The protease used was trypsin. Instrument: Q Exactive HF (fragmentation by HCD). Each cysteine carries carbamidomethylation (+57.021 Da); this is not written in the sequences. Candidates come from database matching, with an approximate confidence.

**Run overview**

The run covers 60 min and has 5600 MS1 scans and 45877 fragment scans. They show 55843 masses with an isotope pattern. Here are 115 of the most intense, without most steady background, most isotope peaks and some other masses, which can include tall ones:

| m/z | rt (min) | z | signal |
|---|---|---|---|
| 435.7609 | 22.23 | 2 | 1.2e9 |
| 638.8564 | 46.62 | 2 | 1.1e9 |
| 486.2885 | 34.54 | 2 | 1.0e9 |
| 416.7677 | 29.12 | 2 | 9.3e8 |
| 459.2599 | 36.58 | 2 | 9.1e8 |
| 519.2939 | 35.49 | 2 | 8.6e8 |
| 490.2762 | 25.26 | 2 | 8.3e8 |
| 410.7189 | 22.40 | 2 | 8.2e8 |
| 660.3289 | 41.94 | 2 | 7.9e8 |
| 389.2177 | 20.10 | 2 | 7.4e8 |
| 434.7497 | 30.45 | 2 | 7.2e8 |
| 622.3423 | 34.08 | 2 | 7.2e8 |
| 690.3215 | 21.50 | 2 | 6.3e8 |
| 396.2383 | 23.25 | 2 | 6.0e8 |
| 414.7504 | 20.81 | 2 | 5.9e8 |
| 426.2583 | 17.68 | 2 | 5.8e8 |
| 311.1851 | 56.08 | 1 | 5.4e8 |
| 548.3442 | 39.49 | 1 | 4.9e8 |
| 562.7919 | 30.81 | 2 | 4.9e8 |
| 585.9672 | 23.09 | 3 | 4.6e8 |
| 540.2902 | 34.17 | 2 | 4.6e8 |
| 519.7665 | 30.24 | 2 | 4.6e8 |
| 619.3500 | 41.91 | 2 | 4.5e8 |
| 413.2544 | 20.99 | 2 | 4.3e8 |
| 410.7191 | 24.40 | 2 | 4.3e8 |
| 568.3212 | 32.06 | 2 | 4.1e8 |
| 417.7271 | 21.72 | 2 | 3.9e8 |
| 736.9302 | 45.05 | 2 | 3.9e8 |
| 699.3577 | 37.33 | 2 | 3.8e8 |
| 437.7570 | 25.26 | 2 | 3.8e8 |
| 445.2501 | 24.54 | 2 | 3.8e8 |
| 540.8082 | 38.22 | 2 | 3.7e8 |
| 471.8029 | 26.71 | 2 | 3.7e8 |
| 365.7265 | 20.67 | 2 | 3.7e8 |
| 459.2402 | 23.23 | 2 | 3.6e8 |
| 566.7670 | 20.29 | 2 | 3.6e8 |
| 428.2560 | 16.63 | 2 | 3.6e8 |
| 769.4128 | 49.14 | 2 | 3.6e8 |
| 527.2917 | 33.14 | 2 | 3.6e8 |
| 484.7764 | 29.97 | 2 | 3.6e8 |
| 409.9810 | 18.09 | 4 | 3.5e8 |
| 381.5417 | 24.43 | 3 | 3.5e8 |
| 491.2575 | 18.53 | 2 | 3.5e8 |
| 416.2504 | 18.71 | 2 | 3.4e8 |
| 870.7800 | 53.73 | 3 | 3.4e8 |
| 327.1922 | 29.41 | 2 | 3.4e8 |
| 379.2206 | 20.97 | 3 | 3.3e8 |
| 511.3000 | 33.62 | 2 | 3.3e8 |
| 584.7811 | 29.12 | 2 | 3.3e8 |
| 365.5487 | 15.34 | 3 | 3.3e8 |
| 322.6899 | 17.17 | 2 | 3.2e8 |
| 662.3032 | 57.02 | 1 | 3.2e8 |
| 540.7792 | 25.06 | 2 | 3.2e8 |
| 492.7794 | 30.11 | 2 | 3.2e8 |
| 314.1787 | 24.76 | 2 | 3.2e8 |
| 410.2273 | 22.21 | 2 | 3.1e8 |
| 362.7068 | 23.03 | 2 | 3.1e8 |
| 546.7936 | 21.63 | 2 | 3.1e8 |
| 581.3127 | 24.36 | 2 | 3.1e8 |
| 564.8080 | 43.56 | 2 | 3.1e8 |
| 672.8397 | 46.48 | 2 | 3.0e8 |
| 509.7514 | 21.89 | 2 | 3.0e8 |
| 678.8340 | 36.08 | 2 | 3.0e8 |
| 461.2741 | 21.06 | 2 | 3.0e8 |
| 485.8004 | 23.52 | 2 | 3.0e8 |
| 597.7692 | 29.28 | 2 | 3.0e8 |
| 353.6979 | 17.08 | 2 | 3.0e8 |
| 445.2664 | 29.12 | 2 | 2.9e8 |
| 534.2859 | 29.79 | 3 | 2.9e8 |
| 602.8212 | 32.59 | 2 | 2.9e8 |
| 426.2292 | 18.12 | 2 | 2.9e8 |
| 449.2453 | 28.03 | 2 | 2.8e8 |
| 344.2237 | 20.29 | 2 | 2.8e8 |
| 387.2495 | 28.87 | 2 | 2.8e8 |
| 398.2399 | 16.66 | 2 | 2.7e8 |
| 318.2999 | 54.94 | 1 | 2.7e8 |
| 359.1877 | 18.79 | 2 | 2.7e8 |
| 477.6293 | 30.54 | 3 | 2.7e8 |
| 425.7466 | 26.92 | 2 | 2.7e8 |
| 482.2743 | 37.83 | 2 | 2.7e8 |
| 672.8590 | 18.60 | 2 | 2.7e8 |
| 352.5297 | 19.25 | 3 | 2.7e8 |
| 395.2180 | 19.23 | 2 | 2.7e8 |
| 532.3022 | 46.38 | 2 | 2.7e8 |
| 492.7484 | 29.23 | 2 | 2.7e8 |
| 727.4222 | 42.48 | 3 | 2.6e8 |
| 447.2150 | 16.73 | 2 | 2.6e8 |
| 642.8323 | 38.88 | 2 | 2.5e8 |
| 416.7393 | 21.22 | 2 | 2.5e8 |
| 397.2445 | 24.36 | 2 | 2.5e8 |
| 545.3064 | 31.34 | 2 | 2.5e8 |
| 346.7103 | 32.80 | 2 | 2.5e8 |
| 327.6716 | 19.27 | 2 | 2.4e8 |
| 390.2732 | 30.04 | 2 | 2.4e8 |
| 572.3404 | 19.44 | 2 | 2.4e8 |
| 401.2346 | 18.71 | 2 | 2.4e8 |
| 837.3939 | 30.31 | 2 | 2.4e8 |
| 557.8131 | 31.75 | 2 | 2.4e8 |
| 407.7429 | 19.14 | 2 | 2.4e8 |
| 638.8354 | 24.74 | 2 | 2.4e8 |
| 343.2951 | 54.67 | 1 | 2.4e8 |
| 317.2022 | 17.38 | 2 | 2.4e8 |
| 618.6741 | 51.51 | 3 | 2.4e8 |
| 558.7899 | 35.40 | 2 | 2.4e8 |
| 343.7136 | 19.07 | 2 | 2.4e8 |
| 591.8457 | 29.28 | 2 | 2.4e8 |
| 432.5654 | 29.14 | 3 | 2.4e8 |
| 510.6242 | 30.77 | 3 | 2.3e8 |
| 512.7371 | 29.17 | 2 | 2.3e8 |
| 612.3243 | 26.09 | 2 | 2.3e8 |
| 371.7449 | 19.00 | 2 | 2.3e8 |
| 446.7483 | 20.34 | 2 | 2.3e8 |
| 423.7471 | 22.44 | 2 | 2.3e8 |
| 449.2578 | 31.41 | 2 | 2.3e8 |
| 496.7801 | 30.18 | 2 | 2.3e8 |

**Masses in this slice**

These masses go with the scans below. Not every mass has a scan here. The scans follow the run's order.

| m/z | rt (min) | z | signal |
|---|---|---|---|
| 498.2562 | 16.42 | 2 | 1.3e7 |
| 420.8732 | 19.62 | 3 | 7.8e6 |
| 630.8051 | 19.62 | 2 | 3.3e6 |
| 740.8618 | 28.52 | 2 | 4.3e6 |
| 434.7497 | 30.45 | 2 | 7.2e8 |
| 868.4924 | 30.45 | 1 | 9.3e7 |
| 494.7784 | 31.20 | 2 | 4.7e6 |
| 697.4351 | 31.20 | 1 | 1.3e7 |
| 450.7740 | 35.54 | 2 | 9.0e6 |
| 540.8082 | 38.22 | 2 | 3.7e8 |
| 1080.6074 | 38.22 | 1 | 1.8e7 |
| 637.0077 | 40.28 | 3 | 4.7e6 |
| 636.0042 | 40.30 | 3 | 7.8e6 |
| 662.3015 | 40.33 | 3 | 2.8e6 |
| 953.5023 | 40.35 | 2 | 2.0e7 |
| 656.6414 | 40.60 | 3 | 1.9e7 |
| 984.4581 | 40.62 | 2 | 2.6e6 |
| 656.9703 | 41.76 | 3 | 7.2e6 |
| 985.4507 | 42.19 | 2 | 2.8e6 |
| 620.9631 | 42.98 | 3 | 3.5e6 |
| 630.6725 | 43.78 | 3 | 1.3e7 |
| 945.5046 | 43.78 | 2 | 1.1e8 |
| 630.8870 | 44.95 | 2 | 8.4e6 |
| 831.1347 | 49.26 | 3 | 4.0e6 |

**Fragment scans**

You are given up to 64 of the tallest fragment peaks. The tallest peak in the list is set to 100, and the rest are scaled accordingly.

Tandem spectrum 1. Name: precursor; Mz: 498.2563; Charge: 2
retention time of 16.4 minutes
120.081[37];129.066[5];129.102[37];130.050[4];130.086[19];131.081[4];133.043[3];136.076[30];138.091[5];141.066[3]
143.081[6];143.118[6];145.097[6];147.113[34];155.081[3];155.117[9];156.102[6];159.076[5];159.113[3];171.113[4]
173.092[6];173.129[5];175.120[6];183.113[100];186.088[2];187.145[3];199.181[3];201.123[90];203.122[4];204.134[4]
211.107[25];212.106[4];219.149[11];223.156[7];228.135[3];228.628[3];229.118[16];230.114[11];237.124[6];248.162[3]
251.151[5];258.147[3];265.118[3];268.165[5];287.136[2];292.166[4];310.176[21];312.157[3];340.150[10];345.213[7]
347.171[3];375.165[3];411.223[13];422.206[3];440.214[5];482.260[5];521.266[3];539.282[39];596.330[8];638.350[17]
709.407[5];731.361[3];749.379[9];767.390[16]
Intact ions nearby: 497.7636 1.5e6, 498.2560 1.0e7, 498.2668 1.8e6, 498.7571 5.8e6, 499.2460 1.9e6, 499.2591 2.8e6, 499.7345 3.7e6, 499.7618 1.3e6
Annotation: GA internal (129.066); y(1)-H2O (129.102); y(1)-NH3 (130.086); imm Y (136.076); AT-CO internal (145.097); y(1) (147.113); AT-H2O internal (155.081); AT internal (173.092); a(2) (201.123); b(2)-H2O (211.107); VGA internal (228.135); b(2) (229.118); GAT internal (230.114); TY-CO internal (237.124); TY internal (265.118); y(2)-H2O (292.166); y(2) (310.176); b(3)-H2O (340.150); y(3) (411.223); y(4) (482.260); y(5)-H2O (521.266); y(5) (539.282); y(6) (638.350); y(7)-H2O (749.379); y(7) (767.390)
Candidate: EVEVGATYK 99%

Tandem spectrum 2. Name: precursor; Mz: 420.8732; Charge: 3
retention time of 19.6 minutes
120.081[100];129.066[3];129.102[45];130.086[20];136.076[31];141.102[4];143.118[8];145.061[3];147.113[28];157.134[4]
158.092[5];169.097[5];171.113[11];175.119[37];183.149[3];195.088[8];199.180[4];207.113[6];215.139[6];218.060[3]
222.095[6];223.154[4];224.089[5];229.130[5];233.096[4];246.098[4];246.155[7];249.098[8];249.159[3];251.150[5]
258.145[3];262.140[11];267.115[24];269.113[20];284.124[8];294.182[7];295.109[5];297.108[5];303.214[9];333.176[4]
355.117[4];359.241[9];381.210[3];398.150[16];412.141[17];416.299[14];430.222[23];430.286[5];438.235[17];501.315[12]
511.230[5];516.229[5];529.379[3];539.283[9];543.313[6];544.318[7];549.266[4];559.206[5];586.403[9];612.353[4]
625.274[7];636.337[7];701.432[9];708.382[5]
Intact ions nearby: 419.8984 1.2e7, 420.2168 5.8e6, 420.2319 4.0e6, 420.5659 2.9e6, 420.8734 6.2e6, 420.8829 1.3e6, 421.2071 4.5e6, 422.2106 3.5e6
Annotation: imm F (120.081); y(1)-H2O (129.102); y(1)-NH3 (130.086); y(1) (147.113); a(2) (233.096); y(2) (294.182); y(3) (381.210); b(3) (398.150); y(4) (438.235); b(4) (511.230); y(5) (539.283); b(5) (625.274); y(6) (636.337)
Candidate: MEHLNPTGSFK 99%

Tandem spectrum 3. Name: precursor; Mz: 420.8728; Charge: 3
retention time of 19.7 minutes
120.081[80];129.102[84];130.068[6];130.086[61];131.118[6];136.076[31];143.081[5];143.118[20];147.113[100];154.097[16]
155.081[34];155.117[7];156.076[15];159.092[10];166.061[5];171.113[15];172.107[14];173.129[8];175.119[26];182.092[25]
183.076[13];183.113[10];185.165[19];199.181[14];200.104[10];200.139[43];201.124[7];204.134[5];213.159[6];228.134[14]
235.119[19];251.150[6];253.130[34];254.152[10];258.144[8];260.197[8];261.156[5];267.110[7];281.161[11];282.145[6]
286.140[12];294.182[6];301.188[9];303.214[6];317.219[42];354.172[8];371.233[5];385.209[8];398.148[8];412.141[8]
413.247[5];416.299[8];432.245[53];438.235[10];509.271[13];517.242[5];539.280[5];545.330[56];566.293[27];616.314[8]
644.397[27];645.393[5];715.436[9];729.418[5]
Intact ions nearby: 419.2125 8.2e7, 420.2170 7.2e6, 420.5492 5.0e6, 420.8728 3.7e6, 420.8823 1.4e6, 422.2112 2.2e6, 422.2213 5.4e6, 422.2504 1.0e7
The same precursor as scan 2 and at about the same time. Shared peaks include that scan's b(3), y(1), y(2), y(4) and y(5).
Annotation: imm F (120.081); y(1)-H2O (129.102); y(1)-NH3 (130.086); y(1) (147.113); y(2) (294.182); b(3) (398.148); y(4) (438.235); y(5) (539.280)
Candidate: MEHLNPTGSFK 98%

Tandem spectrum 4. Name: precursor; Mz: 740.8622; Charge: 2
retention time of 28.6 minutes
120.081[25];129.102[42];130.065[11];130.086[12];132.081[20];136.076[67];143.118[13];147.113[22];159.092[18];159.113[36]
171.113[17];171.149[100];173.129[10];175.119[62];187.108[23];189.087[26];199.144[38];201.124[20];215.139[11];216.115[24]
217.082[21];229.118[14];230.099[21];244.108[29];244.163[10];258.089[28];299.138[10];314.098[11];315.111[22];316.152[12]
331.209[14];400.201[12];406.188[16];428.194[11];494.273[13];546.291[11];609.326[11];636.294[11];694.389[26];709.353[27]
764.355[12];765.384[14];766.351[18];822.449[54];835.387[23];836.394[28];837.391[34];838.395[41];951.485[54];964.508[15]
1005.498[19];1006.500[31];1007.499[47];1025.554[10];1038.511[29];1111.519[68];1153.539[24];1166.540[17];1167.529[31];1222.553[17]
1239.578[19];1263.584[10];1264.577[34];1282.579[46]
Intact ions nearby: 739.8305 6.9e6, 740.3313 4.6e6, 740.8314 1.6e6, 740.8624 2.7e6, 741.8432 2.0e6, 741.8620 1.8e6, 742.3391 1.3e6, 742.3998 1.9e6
Annotation: imm Y (136.076); a(2) (171.149); y(1) (175.119); b(2) (199.144); DSL internal (316.152); y(4) (546.291); y(5) (709.353); y(6) (838.395); y(7) (951.485); y(8) (1038.511); y(9) (1153.539); y(10)-H2O (1264.577); y(10) (1282.579)
Candidate: VVEDSLEYEIER 99%

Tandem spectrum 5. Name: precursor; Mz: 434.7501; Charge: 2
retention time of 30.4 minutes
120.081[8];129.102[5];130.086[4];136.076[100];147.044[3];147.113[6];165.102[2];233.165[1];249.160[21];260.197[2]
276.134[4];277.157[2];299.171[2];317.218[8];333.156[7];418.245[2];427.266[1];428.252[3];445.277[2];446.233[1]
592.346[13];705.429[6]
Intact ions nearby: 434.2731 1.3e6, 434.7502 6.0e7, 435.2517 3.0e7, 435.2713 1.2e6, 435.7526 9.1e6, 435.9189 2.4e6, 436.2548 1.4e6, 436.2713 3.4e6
Annotation: imm F (120.081); y(1)-H2O (129.102); y(1)-NH3 (130.086); imm Y (136.076); y(1) (147.113); a(2) (249.160); y(2) (260.197); FQ internal (276.134); b(2) (277.157); QGL internal (299.171); y(3) (317.218); FQG internal (333.156); y(4)-H2O (427.266); y(4)-NH3 (428.252); y(4) (445.277); y(5) (592.346); y(6) (705.429)
Candidate: YLFQGLK 99%

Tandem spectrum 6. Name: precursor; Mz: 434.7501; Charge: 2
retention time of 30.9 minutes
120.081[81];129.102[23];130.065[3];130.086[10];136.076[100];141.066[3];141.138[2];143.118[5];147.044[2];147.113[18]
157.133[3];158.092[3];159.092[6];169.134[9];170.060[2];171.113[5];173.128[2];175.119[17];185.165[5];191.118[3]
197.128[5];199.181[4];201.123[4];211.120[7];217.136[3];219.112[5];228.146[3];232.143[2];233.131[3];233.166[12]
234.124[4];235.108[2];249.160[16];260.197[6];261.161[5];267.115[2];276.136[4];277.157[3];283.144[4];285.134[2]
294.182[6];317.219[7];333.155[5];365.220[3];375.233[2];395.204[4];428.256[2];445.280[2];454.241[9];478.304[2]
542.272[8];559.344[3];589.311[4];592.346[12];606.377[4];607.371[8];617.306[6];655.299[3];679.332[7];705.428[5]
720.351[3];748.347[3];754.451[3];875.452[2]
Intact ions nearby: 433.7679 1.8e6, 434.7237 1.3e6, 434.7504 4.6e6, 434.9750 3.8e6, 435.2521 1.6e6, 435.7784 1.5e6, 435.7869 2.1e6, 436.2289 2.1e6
Same precursor as scan 5. Recurring here: scan 5's b(2), y(1), y(2), y(3), y(4), y(5) and y(6).
Annotation: imm F (120.081); y(1)-H2O (129.102); y(1)-NH3 (130.086); imm Y (136.076); GL-CO internal (143.118); y(1) (147.113); GL internal (171.113); LF-CO internal (233.166); a(2) (249.160); y(2) (260.197); LF internal (261.161); FQ internal (276.136); b(2) (277.157); y(3) (317.219); FQG internal (333.155); y(4)-NH3 (428.256); y(4) (445.280); y(5) (592.346); y(6) (705.428)
Candidate: YLFQGLK 99%

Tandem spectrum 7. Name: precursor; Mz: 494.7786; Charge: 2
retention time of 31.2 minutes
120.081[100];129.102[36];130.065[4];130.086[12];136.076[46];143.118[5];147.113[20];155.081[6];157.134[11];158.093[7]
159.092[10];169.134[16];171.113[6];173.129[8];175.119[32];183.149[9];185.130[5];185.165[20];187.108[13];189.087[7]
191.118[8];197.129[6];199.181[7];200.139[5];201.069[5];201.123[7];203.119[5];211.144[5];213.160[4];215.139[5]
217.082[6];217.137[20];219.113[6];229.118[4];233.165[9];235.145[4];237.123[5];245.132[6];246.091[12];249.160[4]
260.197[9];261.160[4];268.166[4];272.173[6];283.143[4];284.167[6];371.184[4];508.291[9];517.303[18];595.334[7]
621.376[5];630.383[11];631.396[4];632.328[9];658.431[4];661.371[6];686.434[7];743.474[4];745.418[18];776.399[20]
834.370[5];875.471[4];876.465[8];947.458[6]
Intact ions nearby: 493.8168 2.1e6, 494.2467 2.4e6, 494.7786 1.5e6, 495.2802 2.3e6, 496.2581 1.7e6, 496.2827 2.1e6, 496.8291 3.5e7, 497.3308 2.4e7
Annotation: y(1)-H2O (129.102); y(1)-NH3 (130.086); y(1) (147.113); b(2) (246.091); y(2) (260.197); y(4) (517.303); y(5) (630.383); y(6) (743.474)
Candidate: MNILEQIK 90%

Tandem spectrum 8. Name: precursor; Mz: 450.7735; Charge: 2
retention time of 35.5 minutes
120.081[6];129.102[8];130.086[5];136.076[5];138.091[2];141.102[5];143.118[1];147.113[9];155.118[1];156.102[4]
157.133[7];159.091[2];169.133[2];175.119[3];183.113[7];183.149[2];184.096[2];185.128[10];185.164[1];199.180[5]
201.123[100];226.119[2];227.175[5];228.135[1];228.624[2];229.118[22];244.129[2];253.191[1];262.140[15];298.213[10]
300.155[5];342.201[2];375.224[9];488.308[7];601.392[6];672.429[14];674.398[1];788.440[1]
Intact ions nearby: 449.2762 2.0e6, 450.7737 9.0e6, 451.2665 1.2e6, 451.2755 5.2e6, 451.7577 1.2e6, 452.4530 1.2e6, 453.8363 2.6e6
Annotation: y(1)-H2O (129.102); y(1)-NH3 (130.086); y(1) (147.113); LA-CO internal (157.133); LA internal (185.128); LL-CO internal (199.180); a(2) (201.123); LL internal (227.175); b(2) (229.118); y(2)-H2O (244.129); y(2) (262.140); LAL internal (298.213); b(3) (300.155); LID internal (342.201); y(3) (375.224); y(4) (488.308); y(5) (601.392); y(6) (672.429)
Candidate: DLALLIDK 80%; alternatively DLALLLDK 15%
I/L variants: identical fragment masses.

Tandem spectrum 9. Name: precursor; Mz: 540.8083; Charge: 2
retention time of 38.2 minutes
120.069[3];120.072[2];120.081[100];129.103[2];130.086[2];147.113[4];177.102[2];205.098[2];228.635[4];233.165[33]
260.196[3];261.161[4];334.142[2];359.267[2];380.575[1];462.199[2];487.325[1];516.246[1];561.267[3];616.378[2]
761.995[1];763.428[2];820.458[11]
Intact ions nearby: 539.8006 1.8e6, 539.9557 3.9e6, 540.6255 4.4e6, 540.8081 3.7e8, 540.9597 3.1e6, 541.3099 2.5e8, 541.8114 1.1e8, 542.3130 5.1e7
Annotation: imm F (120.081); y(1)-H2O (129.103); y(1)-NH3 (130.086); y(1) (147.113); GF-CO internal (177.102); GF internal (205.098); a(2) (233.165); y(2) (260.196); b(2) (261.161); GFE internal (334.142); y(3) (359.267); GFEQ internal (462.199); y(4) (487.325); y(7) (820.458)
Candidate: FLGFEQVLK 99%

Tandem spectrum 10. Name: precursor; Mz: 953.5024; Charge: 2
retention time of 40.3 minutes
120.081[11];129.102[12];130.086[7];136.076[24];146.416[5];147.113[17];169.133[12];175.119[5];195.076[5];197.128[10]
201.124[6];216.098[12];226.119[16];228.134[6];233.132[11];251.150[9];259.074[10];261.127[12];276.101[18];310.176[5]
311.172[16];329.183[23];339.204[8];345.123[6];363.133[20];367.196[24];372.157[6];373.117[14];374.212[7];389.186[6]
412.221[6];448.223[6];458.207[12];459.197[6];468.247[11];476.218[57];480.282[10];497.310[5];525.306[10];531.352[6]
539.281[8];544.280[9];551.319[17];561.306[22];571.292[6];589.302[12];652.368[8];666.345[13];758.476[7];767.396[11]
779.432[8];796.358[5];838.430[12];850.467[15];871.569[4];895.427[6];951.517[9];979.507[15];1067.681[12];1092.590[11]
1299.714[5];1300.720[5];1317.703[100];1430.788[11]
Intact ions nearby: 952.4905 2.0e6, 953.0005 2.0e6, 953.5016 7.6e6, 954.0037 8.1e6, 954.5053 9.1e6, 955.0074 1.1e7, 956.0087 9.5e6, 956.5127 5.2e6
Annotation: y(1)-H2O (129.102); y(1)-NH3 (130.086); imm Y (136.076); y(1) (147.113); b(2) (201.124); SQ internal (216.098); PQ internal (226.119); M[Oxidation]L-CO internal (233.132); M[Oxidation]L internal (261.127); QM[Oxidation] internal (276.101); y(2) (310.176); b(3)-H2O (311.172); b(3) (329.183); LPQ internal (339.204); SQM[Oxidation]-H2O internal (345.123); SQM[Oxidation] internal (363.133); y(3) (367.196); QM[Oxidation]L internal (389.186); b(4)-CH4SO (412.221); a(4) (448.223); b(4)-H2O (458.207); PQLE internal (468.247); b(4) (476.218); y(4) (480.282); b(5)-CH4SO (525.306); PQLEA internal (539.281); y(5) (551.319); a(5) (561.306); b(5)-H2O (571.292); b(5) (589.302); PQLEAL internal (652.368); y(6) (666.345); y(7) (779.432); y(8) (850.467); y(9) (979.507); y(10) (1092.590); y(12) (1317.703); y(13) (1430.788)
Candidate: LSQM[Oxidation]LPQLEALDAIGYK 99%

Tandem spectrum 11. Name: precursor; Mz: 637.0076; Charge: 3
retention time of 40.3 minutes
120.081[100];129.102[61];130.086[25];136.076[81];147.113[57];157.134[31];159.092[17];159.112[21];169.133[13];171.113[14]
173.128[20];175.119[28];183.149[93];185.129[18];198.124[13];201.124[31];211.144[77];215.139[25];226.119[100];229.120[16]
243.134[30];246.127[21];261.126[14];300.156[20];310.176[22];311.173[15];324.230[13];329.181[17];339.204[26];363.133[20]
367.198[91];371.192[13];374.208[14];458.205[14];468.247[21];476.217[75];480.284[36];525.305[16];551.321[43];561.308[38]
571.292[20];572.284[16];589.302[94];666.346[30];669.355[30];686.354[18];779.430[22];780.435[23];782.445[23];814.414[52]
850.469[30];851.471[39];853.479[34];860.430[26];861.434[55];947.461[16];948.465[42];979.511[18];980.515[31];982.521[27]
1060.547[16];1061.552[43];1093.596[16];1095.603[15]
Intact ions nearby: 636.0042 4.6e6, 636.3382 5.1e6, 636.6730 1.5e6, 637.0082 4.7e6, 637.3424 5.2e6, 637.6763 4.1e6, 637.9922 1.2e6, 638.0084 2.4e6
Annotation: y(1)-H2O (129.102); y(1)-NH3 (130.086); imm Y (136.076); y(1) (147.113); a(2) (173.128); b(2) (201.124); ALD internal (300.156); y(2) (310.176); b(3)-H2O (311.173); b(3) (329.181); LPQ internal (339.204); SQM[Oxidation] internal (363.133); y(3) (367.198); QLE internal (371.192); b(4)-H2O (458.205); PQLE internal (468.247); b(4) (476.217); y(4) (480.284); b(5)-CH4SO (525.305); y(5) (551.321); a(5) (561.308); b(5)-H2O (571.292); b(5) (589.302); y(6) (666.346); b(6) (686.354); y(7) (779.430); y(7) 13C (780.435); b(7) (814.414); y(8) (850.469); y(8) 13C (851.471); y(9) (979.511); y(9) 13C (980.515)
Candidate: LSQM[Oxidation]LPQLEALDAIGYK via the M+3 peak 99%

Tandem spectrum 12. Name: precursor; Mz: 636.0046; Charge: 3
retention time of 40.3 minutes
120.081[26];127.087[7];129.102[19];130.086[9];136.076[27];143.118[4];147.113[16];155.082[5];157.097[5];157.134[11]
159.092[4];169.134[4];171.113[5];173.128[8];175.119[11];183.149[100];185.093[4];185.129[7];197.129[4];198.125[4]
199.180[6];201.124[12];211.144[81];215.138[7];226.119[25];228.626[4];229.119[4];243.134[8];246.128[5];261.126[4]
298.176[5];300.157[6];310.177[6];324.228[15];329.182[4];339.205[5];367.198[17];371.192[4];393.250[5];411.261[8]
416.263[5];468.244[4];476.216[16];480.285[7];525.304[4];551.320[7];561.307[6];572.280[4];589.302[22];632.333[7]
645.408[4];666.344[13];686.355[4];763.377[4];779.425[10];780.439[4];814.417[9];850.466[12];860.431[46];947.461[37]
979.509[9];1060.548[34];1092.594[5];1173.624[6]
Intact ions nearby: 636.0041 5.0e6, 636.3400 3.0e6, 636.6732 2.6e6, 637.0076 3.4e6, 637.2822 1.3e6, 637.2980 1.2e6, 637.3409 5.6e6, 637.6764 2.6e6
Same neutral mass as scan 10, in a different charge state and at about the same time. The peaks in common include that scan's y(3), y(4), y(5), y(6), y(7), y(8), y(9) and y(10).
Annotation: y(1)-H2O (129.102); y(1)-NH3 (130.086); imm Y (136.076); y(1) (147.113); a(2) (173.128); b(2) (201.124); ALD internal (300.157); y(2) (310.177); b(3) (329.182); LPQ internal (339.205); y(3) (367.198); QLE internal (371.192); PQLE internal (468.244); b(4) (476.216); y(4) (480.285); b(5)-CH4SO (525.304); y(5) (551.320); a(5) (561.307); b(5)-NH3 (572.280); b(5) (589.302); y(6) (666.344); b(6) (686.355); y(7) (779.425); b(7) (814.417); y(8) (850.466); y(9) (979.509); y(10) (1092.594)
Candidate: LSQM[Oxidation]LPQLEALDAIGYK 99%

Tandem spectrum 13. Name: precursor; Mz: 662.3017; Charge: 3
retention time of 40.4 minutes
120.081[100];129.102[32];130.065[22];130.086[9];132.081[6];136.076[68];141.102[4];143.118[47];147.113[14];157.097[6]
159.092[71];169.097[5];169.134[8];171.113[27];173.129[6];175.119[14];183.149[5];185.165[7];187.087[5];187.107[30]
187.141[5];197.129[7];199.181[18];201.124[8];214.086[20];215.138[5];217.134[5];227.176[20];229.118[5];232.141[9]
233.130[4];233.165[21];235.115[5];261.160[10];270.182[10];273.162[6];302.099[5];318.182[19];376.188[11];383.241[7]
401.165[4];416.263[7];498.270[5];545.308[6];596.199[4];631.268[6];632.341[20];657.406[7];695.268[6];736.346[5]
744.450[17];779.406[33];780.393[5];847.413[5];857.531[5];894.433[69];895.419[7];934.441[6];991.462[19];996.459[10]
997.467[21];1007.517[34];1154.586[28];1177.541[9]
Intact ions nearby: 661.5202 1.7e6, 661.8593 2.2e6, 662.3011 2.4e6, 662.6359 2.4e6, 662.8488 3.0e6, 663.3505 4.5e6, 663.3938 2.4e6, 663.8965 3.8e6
Annotation: imm F (120.081); y(1)-H2O (129.102); y(1)-NH3 (130.086); imm Y (136.076); y(1) (147.113); imm W (159.092); N[Deamidated]GE internal (302.099); y(3) (383.241); N[Deamidated]GEV internal (401.165); y(4) (498.270); b(5) (596.199); b(6)-CH4SO (631.268); b(6) (695.268); y(6) (847.413); y(7) (934.441); y(8) (991.462); y(9) (1177.541)
Candidate: FM[Oxidation]N[Deamidated]GEVLWGSWYDHVK 90%

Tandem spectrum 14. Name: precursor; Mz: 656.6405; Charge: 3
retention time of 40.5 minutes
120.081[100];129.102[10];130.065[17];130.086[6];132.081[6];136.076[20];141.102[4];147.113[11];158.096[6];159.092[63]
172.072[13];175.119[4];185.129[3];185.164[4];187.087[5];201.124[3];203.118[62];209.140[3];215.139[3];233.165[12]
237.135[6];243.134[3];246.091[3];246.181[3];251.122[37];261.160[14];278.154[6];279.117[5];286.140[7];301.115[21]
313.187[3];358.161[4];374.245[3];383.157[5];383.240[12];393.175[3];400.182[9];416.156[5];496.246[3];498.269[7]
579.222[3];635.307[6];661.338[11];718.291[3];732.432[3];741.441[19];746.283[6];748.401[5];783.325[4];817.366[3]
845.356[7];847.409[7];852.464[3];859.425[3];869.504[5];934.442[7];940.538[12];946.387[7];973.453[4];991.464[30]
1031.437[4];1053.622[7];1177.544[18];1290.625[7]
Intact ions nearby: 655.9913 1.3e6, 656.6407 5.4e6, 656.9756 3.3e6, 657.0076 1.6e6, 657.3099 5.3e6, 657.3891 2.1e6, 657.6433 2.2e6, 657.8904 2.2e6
Relative to scan 13, the neutral mass is about 16.98 Da lighter. Recurring here: that scan's y(1), y(3), y(4), y(6), y(7), y(8) and y(9). Shifted by that mass: scan 13's b(5) to 579.222.
Annotation: imm F (120.081); y(1)-H2O (129.102); y(1)-NH3 (130.086); imm Y (136.076); y(1) (147.113); imm W (159.092); NG internal (172.072); HV-CO internal (209.140); HV internal (237.135); MN internal (246.091); y(2) (246.181); a(2) (251.122); b(2) (279.117); GEV internal (286.140); NGE internal (301.115); y(3) (383.240); NGEV internal (400.182); YDH internal (416.156); y(4) (498.269); b(5) (579.222); y(6) (847.409); y(7) (934.442); y(8)-H2O (973.453); y(8) (991.464); y(9) (1177.544); y(10) (1290.625)
Candidate: FMNGEVLWGSWYDHVK 99%

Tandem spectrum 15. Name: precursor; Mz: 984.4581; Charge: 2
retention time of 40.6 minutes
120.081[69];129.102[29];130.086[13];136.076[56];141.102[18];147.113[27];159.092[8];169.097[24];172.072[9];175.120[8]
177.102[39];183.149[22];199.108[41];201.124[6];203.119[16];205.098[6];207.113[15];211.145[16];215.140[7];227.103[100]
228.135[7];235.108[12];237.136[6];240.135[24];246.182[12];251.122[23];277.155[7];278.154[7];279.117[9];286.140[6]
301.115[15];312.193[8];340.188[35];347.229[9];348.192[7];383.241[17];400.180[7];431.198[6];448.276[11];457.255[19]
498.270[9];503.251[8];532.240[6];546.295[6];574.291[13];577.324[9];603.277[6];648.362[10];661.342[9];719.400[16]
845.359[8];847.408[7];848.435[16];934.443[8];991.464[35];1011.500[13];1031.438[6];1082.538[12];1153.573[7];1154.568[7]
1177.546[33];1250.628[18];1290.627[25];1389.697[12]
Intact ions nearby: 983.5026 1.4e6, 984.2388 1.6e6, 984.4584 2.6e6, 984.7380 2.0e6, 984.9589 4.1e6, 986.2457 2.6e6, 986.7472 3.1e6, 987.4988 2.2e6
The same neutral mass as scan 14, in a different charge state and at about the same time. Shared peaks include scan 14's y(2), y(3), y(4), y(6), y(7), y(8), y(9) and y(10).
Annotation: imm F (120.081); y(1)-H2O (129.102); y(1)-NH3 (130.086); imm Y (136.076); y(1) (147.113); imm W (159.092); y(2) (246.182); a(2) (251.122); b(2) (279.117); GEV internal (286.140); NGE internal (301.115); y(3) (383.241); NGEV internal (400.180); y(4) (498.270); y(6) (847.408); y(7) (934.443); y(8) (991.464); y(9) (1177.546); y(10) (1290.627); y(11) (1389.697)
Candidate: FMNGEVLWGSWYDHVK 99%

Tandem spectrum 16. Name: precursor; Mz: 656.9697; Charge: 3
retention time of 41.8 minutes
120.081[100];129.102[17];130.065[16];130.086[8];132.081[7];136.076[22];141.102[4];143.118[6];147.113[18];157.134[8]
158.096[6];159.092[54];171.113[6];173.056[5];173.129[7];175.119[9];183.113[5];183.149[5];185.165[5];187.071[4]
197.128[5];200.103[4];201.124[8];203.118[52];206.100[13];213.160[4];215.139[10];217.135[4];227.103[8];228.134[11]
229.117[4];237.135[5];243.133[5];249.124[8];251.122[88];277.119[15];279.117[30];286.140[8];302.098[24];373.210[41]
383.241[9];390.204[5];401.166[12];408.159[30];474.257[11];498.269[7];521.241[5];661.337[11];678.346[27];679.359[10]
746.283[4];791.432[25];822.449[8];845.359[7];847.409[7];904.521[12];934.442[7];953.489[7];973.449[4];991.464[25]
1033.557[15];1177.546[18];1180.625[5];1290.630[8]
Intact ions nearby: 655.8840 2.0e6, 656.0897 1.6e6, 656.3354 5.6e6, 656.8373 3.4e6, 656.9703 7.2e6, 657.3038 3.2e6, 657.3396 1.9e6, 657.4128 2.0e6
Against scan 15, this peptide measures about 0.99 Da heavier. Shared peaks include that scan's y(1), y(3), y(4), y(6), y(7), y(8), y(9) and y(10).
Annotation: imm F (120.081); y(1)-H2O (129.102); y(1)-NH3 (130.086); imm Y (136.076); y(1) (147.113); imm W (159.092); N[Deamidated]G internal (173.056); VL-CO internal (185.165); GE internal (187.071); EV-CO internal (201.124); VL internal (213.160); EV internal (229.117); HV internal (237.135); a(2) (251.122); b(2) (279.117); GEV internal (286.140); N[Deamidated]GE internal (302.098); y(3) (383.241); N[Deamidated]GEV internal (401.166); y(4) (498.269); y(5) (661.337); y(6) (847.409); y(7) (934.442); y(8)-H2O (973.449); y(8) (991.464); y(9) (1177.546); y(10) (1290.630)
Candidate: FMN[Deamidated]GEVLWGSWYDHVK 90%

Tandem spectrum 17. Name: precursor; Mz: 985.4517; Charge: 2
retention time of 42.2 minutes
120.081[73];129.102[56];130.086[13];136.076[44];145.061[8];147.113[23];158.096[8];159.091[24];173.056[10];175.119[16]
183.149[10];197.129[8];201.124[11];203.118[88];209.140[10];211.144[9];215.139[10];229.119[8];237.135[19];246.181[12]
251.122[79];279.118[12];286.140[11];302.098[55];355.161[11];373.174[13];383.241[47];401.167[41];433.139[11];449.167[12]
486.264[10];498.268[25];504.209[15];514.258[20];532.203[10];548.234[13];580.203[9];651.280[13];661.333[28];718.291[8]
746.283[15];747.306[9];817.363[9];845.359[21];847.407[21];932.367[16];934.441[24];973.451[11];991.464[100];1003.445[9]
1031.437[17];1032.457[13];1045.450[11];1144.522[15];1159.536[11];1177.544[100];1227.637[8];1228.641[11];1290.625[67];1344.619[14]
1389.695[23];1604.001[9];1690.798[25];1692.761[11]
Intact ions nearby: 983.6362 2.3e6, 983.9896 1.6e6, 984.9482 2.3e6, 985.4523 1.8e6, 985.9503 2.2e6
Annotation: imm F (120.081); y(1)-H2O (129.102); y(1)-NH3 (130.086); imm Y (136.076); GS internal (145.061); y(1) (147.113); imm W (159.091); N[Deamidated]G internal (173.056); EV-CO internal (201.124); HV-CO internal (209.140); EV internal (229.119); HV internal (237.135); y(2) (246.181); a(2) (251.122); b(2) (279.118); GEV internal (286.140); N[Deamidated]GE internal (302.098); y(3) (383.241); N[Deamidated]GEV internal (401.167); MN[Deamidated]GE internal (433.139); y(4) (498.268); b(5) (580.203); y(5) (661.333); y(6) (847.407); y(7) (934.441); y(8)-H2O (973.451); y(8) (991.464); y(9)-H2O (1159.536); y(9) (1177.544); y(10) (1290.625); y(11) (1389.695); y(14) (1690.798)
Candidate: FMN[Deamidated]GEVLWGSWYDHVK via the M+1 peak 90%

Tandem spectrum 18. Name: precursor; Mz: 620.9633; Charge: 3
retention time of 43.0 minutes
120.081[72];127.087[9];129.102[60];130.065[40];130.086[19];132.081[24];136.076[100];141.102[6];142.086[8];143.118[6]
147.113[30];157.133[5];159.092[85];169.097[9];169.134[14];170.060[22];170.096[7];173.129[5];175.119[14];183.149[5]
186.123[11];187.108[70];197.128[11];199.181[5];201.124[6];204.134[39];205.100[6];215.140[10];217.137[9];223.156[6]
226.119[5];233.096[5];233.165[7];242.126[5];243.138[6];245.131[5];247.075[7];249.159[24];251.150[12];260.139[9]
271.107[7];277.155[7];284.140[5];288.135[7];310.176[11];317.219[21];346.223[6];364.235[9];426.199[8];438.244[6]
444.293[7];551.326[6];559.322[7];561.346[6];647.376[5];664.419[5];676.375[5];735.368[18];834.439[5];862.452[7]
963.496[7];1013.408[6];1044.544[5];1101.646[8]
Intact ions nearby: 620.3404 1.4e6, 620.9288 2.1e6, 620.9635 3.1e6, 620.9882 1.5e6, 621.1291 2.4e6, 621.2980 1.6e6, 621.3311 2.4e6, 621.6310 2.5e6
Annotation: y(1)-H2O (129.102); y(1)-NH3 (130.086); y(1) (147.113); imm W (159.092); y(2)-H2O (186.123); y(2)-NH3 (187.108); y(2) (204.134); a(2) (260.139); b(2) (288.135); y(3) (317.219); y(5) (561.346); y(6) (676.375); y(7) (862.452); y(8) (963.496)
Candidate: WTMIDNHTWDMILGK 99%

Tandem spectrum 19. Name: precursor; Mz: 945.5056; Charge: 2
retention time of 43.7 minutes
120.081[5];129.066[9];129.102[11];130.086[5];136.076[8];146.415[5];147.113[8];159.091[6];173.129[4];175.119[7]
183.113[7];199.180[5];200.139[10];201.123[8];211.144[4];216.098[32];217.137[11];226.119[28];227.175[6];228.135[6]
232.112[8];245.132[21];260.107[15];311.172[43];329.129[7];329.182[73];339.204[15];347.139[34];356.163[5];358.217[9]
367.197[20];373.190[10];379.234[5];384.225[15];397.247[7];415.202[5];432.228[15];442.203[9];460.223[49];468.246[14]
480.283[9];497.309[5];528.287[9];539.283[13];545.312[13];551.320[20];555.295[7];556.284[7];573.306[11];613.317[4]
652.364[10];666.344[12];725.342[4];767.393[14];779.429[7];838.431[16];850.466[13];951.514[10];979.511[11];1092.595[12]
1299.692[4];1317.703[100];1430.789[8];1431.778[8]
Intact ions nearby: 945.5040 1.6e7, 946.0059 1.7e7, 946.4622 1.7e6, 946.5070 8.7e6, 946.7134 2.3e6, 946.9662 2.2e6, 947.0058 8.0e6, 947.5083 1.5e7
Compared with scan 10, the neutral mass is about 15.99 Da lighter. Recurring here: that scan's y(5), y(6), y(7), y(8), y(9), y(10), y(12) and y(13). Shifted by that mass: scan 10's b(4) to 460.223, b(5) to 573.306.
Annotation: y(1)-H2O (129.102); y(1)-NH3 (130.086); imm Y (136.076); y(1) (147.113); a(2) (173.129); b(2)-H2O (183.113); b(2) (201.123); LP internal (211.144); SQ internal (216.098); ML-CO internal (217.137); PQ internal (226.119); QM-CO internal (232.112); ML internal (245.132); QM internal (260.107); b(3)-H2O (311.172); SQM-H2O internal (329.129); b(3) (329.182); LPQ internal (339.204); SQM internal (347.139); y(3) (367.197); QML internal (373.190); a(4) (432.228); b(4) (460.223); PQLE internal (468.246); y(4) (480.283); PQLEA internal (539.283); a(5) (545.312); y(5) (551.320); b(5)-H2O (555.295); b(5)-NH3 (556.284); b(5) (573.306); PQLEAL internal (652.364); y(6) (666.344); y(7) (779.429); y(8) (850.466); y(9) (979.511); y(10) (1092.595); y(12)-H2O (1299.692); y(12) (1317.703); y(13) (1430.789)
Candidate: LSQMLPQLEALDAIGYK 99%

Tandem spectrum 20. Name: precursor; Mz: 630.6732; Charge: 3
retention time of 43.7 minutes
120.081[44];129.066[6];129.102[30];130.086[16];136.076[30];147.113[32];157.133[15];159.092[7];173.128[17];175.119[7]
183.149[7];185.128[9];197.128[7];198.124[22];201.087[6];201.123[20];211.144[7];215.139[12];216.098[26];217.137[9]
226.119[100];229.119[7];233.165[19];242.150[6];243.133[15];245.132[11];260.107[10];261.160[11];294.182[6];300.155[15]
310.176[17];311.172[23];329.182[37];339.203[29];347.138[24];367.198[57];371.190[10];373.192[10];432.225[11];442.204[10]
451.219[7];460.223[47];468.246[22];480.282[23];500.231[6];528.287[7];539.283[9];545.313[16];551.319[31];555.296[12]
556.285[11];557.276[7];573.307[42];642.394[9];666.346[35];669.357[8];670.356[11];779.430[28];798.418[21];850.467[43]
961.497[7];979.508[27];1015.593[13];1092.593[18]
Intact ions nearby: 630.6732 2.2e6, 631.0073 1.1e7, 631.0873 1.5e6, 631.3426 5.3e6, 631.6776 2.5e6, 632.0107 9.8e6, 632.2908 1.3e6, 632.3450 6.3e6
Same neutral mass as scan 19, at another charge and at about the same time. The peaks in common include that scan's y(3), y(4), y(5), y(6), y(7), y(8), y(9) and y(10).
Annotation: y(1)-H2O (129.102); y(1)-NH3 (130.086); imm Y (136.076); y(1) (147.113); AL-CO internal (157.133); a(2) (173.128); LP-CO internal (183.149); AL internal (185.128); PQ-CO internal (198.124); EA internal (201.087); b(2) (201.123); LP internal (211.144); LE-CO internal (215.139); SQ internal (216.098); ML-CO internal (217.137); PQ internal (226.119); LD internal (229.119); QL internal (242.150); LE internal (243.133); ML internal (245.132); QM internal (260.107); ALD internal (300.155); y(2) (310.176); b(3)-H2O (311.172); b(3) (329.182); LPQ internal (339.203); SQM internal (347.138); y(3) (367.198); QLE internal (371.190); QML internal (373.192); a(4) (432.225); b(4) (460.223); PQLE internal (468.246); y(4) (480.282); PQLEA internal (539.283); a(5) (545.313); y(5) (551.319); b(5)-H2O (555.296); b(5)-NH3 (556.285); b(5) (573.307); y(6) (666.346); b(6) (670.356); y(7) (779.430); b(7) (798.418); y(8) (850.467); y(9)-H2O (961.497); y(9) (979.508); y(10) (1092.593)
Candidate: LSQMLPQLEALDAIGYK 99%

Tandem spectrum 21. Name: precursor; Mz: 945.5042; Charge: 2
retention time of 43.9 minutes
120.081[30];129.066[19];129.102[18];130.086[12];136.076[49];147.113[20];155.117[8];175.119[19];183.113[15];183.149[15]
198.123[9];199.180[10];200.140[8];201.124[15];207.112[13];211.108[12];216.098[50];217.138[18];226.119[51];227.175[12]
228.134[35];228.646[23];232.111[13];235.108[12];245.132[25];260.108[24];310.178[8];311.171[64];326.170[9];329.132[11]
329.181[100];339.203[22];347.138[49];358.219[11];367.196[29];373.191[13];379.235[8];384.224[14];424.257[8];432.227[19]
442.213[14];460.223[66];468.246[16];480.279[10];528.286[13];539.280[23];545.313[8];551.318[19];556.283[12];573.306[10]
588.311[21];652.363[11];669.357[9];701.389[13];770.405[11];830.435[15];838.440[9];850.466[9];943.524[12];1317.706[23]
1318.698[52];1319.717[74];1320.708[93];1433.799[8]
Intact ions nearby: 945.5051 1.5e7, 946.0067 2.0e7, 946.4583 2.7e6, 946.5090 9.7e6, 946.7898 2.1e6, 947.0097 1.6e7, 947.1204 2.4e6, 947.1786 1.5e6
The same precursor as scan 19 and at about the same time. Shared peaks include scan 19's b(4), b(5), y(1), y(3), y(4), y(5), y(8) and y(12).
Annotation: y(1)-H2O (129.102); y(1)-NH3 (130.086); imm Y (136.076); y(1) (147.113); b(2)-H2O (183.113); b(2) (201.124); y(2) (310.178); b(3)-H2O (311.171); b(3) (329.181); LPQ internal (339.203); SQM internal (347.138); y(3) (367.196); QML internal (373.191); a(4) (432.227); b(4)-H2O (442.213); b(4) (460.223); PQLE internal (468.246); y(4) (480.279); PQLEA internal (539.280); a(5) (545.313); y(5) (551.318); b(5)-NH3 (556.283); b(5) (573.306); PQLEAL internal (652.363); y(8) (850.466); y(12) (1317.706)
Candidate: LSQMLPQLEALDAIGYK 99%

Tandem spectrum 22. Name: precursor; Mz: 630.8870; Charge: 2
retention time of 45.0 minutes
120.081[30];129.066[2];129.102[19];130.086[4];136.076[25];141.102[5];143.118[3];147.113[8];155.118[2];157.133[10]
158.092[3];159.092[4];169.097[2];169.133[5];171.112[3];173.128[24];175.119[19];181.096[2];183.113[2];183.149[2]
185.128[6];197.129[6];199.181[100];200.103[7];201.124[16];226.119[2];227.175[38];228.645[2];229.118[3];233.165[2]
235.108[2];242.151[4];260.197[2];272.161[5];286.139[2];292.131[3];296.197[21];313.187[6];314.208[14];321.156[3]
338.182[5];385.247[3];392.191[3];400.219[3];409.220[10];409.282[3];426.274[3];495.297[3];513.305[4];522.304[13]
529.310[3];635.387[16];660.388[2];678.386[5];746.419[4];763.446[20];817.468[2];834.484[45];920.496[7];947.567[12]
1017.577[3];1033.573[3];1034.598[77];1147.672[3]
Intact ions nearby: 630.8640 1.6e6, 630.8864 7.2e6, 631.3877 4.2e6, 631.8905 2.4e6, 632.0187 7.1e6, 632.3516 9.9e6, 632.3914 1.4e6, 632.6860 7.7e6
Annotation: imm Y (136.076); IA-CO internal (157.133); y(1)-NH3 (158.092); IS-CO internal (173.128); y(1) (175.119); IS-H2O internal (183.113); IA internal (185.128); a(2) (199.181); AQ internal (200.103); IS internal (201.124); b(2) (227.175); AY internal (235.108); QL internal (242.151); SIA internal (272.161); b(3)-H2O (296.197); IAQ internal (313.187); b(3) (314.208); y(2)-NH3 (321.156); y(2) (338.182); ISIA internal (385.247); y(3)-NH3 (392.191); SIAQ internal (400.219); y(3) (409.220); b(4)-H2O (409.282); IAQL internal (426.274); y(4) (522.304); y(5) (635.387); y(6)-NH3 (746.419); y(6) (763.446); y(7) (834.484); y(8) (947.567); y(9)-NH3 (1017.577); y(9) (1034.598)
Candidate: LISIAQLIAYR 99%

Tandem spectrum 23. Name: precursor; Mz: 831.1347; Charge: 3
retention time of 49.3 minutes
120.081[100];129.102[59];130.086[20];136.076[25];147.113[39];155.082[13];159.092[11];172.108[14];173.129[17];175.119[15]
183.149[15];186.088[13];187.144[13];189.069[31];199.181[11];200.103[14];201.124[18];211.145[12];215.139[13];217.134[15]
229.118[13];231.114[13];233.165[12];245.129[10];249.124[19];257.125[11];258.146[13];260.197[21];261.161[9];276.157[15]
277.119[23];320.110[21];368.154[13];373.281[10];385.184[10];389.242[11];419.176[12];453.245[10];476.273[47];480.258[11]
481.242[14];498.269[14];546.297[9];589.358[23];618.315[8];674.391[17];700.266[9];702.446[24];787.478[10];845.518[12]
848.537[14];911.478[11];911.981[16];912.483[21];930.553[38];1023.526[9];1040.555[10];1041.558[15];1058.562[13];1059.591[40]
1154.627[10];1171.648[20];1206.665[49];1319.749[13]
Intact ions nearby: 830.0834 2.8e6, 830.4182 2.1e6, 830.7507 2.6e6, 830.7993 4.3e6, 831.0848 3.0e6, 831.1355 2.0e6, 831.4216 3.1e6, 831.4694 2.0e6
Annotation: imm F (120.081); y(1)-H2O (129.102); y(1)-NH3 (130.086); y(1) (147.113); a(2) (172.108); LS-CO internal (173.129); GQ internal (186.088); TL-CO internal (187.144); b(2) (200.103); LS internal (201.124); TL internal (215.139); PF-CO internal (217.134); EV internal (229.118); IF-CO internal (233.165); PF internal (245.129); FE-CO internal (249.124); b(3) (257.125); y(2)-H2O (258.146); IF internal (261.161); y(2) (276.157); FE internal (277.119); b(4)-NH3 (368.154); b(4) (385.184); y(3) (389.242); y(4) (476.273); b(5)-H2O (480.258); b(5)-NH3 (481.242); b(5) (498.269); PFSTL internal (546.297); y(5) (589.358); y(6) (702.446); y(8) (930.553); b(10)-H2O (1040.555); b(10)-H2O 13C (1041.558); b(10) (1058.562); y(9) (1059.591); b(11)-NH3 (1154.627); b(11) (1171.648); y(10) (1206.665); y(11) (1319.749)
Candidate: QAGQIKPFSTLIFEVELLSIEK via the M+1 peak 99%

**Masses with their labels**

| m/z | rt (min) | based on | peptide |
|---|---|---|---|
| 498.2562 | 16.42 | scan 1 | EVEVGATYK |
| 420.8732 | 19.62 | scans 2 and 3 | MEHLNPTGSFK |
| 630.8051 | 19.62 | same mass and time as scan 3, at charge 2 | MEHLNPTGSFK |
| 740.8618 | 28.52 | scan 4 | VVEDSLEYEIER |
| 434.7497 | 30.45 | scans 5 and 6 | YLFQGLK |
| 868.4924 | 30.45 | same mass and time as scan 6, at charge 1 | YLFQGLK |
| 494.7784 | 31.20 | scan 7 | MNILEQIK |
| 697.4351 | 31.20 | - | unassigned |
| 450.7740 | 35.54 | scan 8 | DLALLIDK (I or L uncertain) |
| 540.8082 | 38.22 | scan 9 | FLGFEQVLK |
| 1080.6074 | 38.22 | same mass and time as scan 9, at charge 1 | FLGFEQVLK |
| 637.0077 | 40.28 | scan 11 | LSQM[Oxidation]LPQLEALDAIGYK via the M+3 peak |
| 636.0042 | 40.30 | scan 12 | LSQM[Oxidation]LPQLEALDAIGYK |
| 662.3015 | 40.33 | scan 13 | FM[Oxidation]N[Deamidated]GEVLWGSWYDHVK |
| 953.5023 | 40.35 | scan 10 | LSQM[Oxidation]LPQLEALDAIGYK |
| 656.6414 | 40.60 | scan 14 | FMNGEVLWGSWYDHVK |
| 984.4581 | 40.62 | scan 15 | FMNGEVLWGSWYDHVK |
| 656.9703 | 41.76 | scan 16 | FMN[Deamidated]GEVLWGSWYDHVK |
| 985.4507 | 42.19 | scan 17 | FMN[Deamidated]GEVLWGSWYDHVK via the M+1 peak |
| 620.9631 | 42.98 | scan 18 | WTMIDNHTWDMILGK |
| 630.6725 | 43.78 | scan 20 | LSQMLPQLEALDAIGYK |
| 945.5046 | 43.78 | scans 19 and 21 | LSQMLPQLEALDAIGYK |
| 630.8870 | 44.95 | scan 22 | LISIAQLIAYR |
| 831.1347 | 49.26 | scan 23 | QAGQIKPFSTLIFEVELLSIEK via the M+1 peak |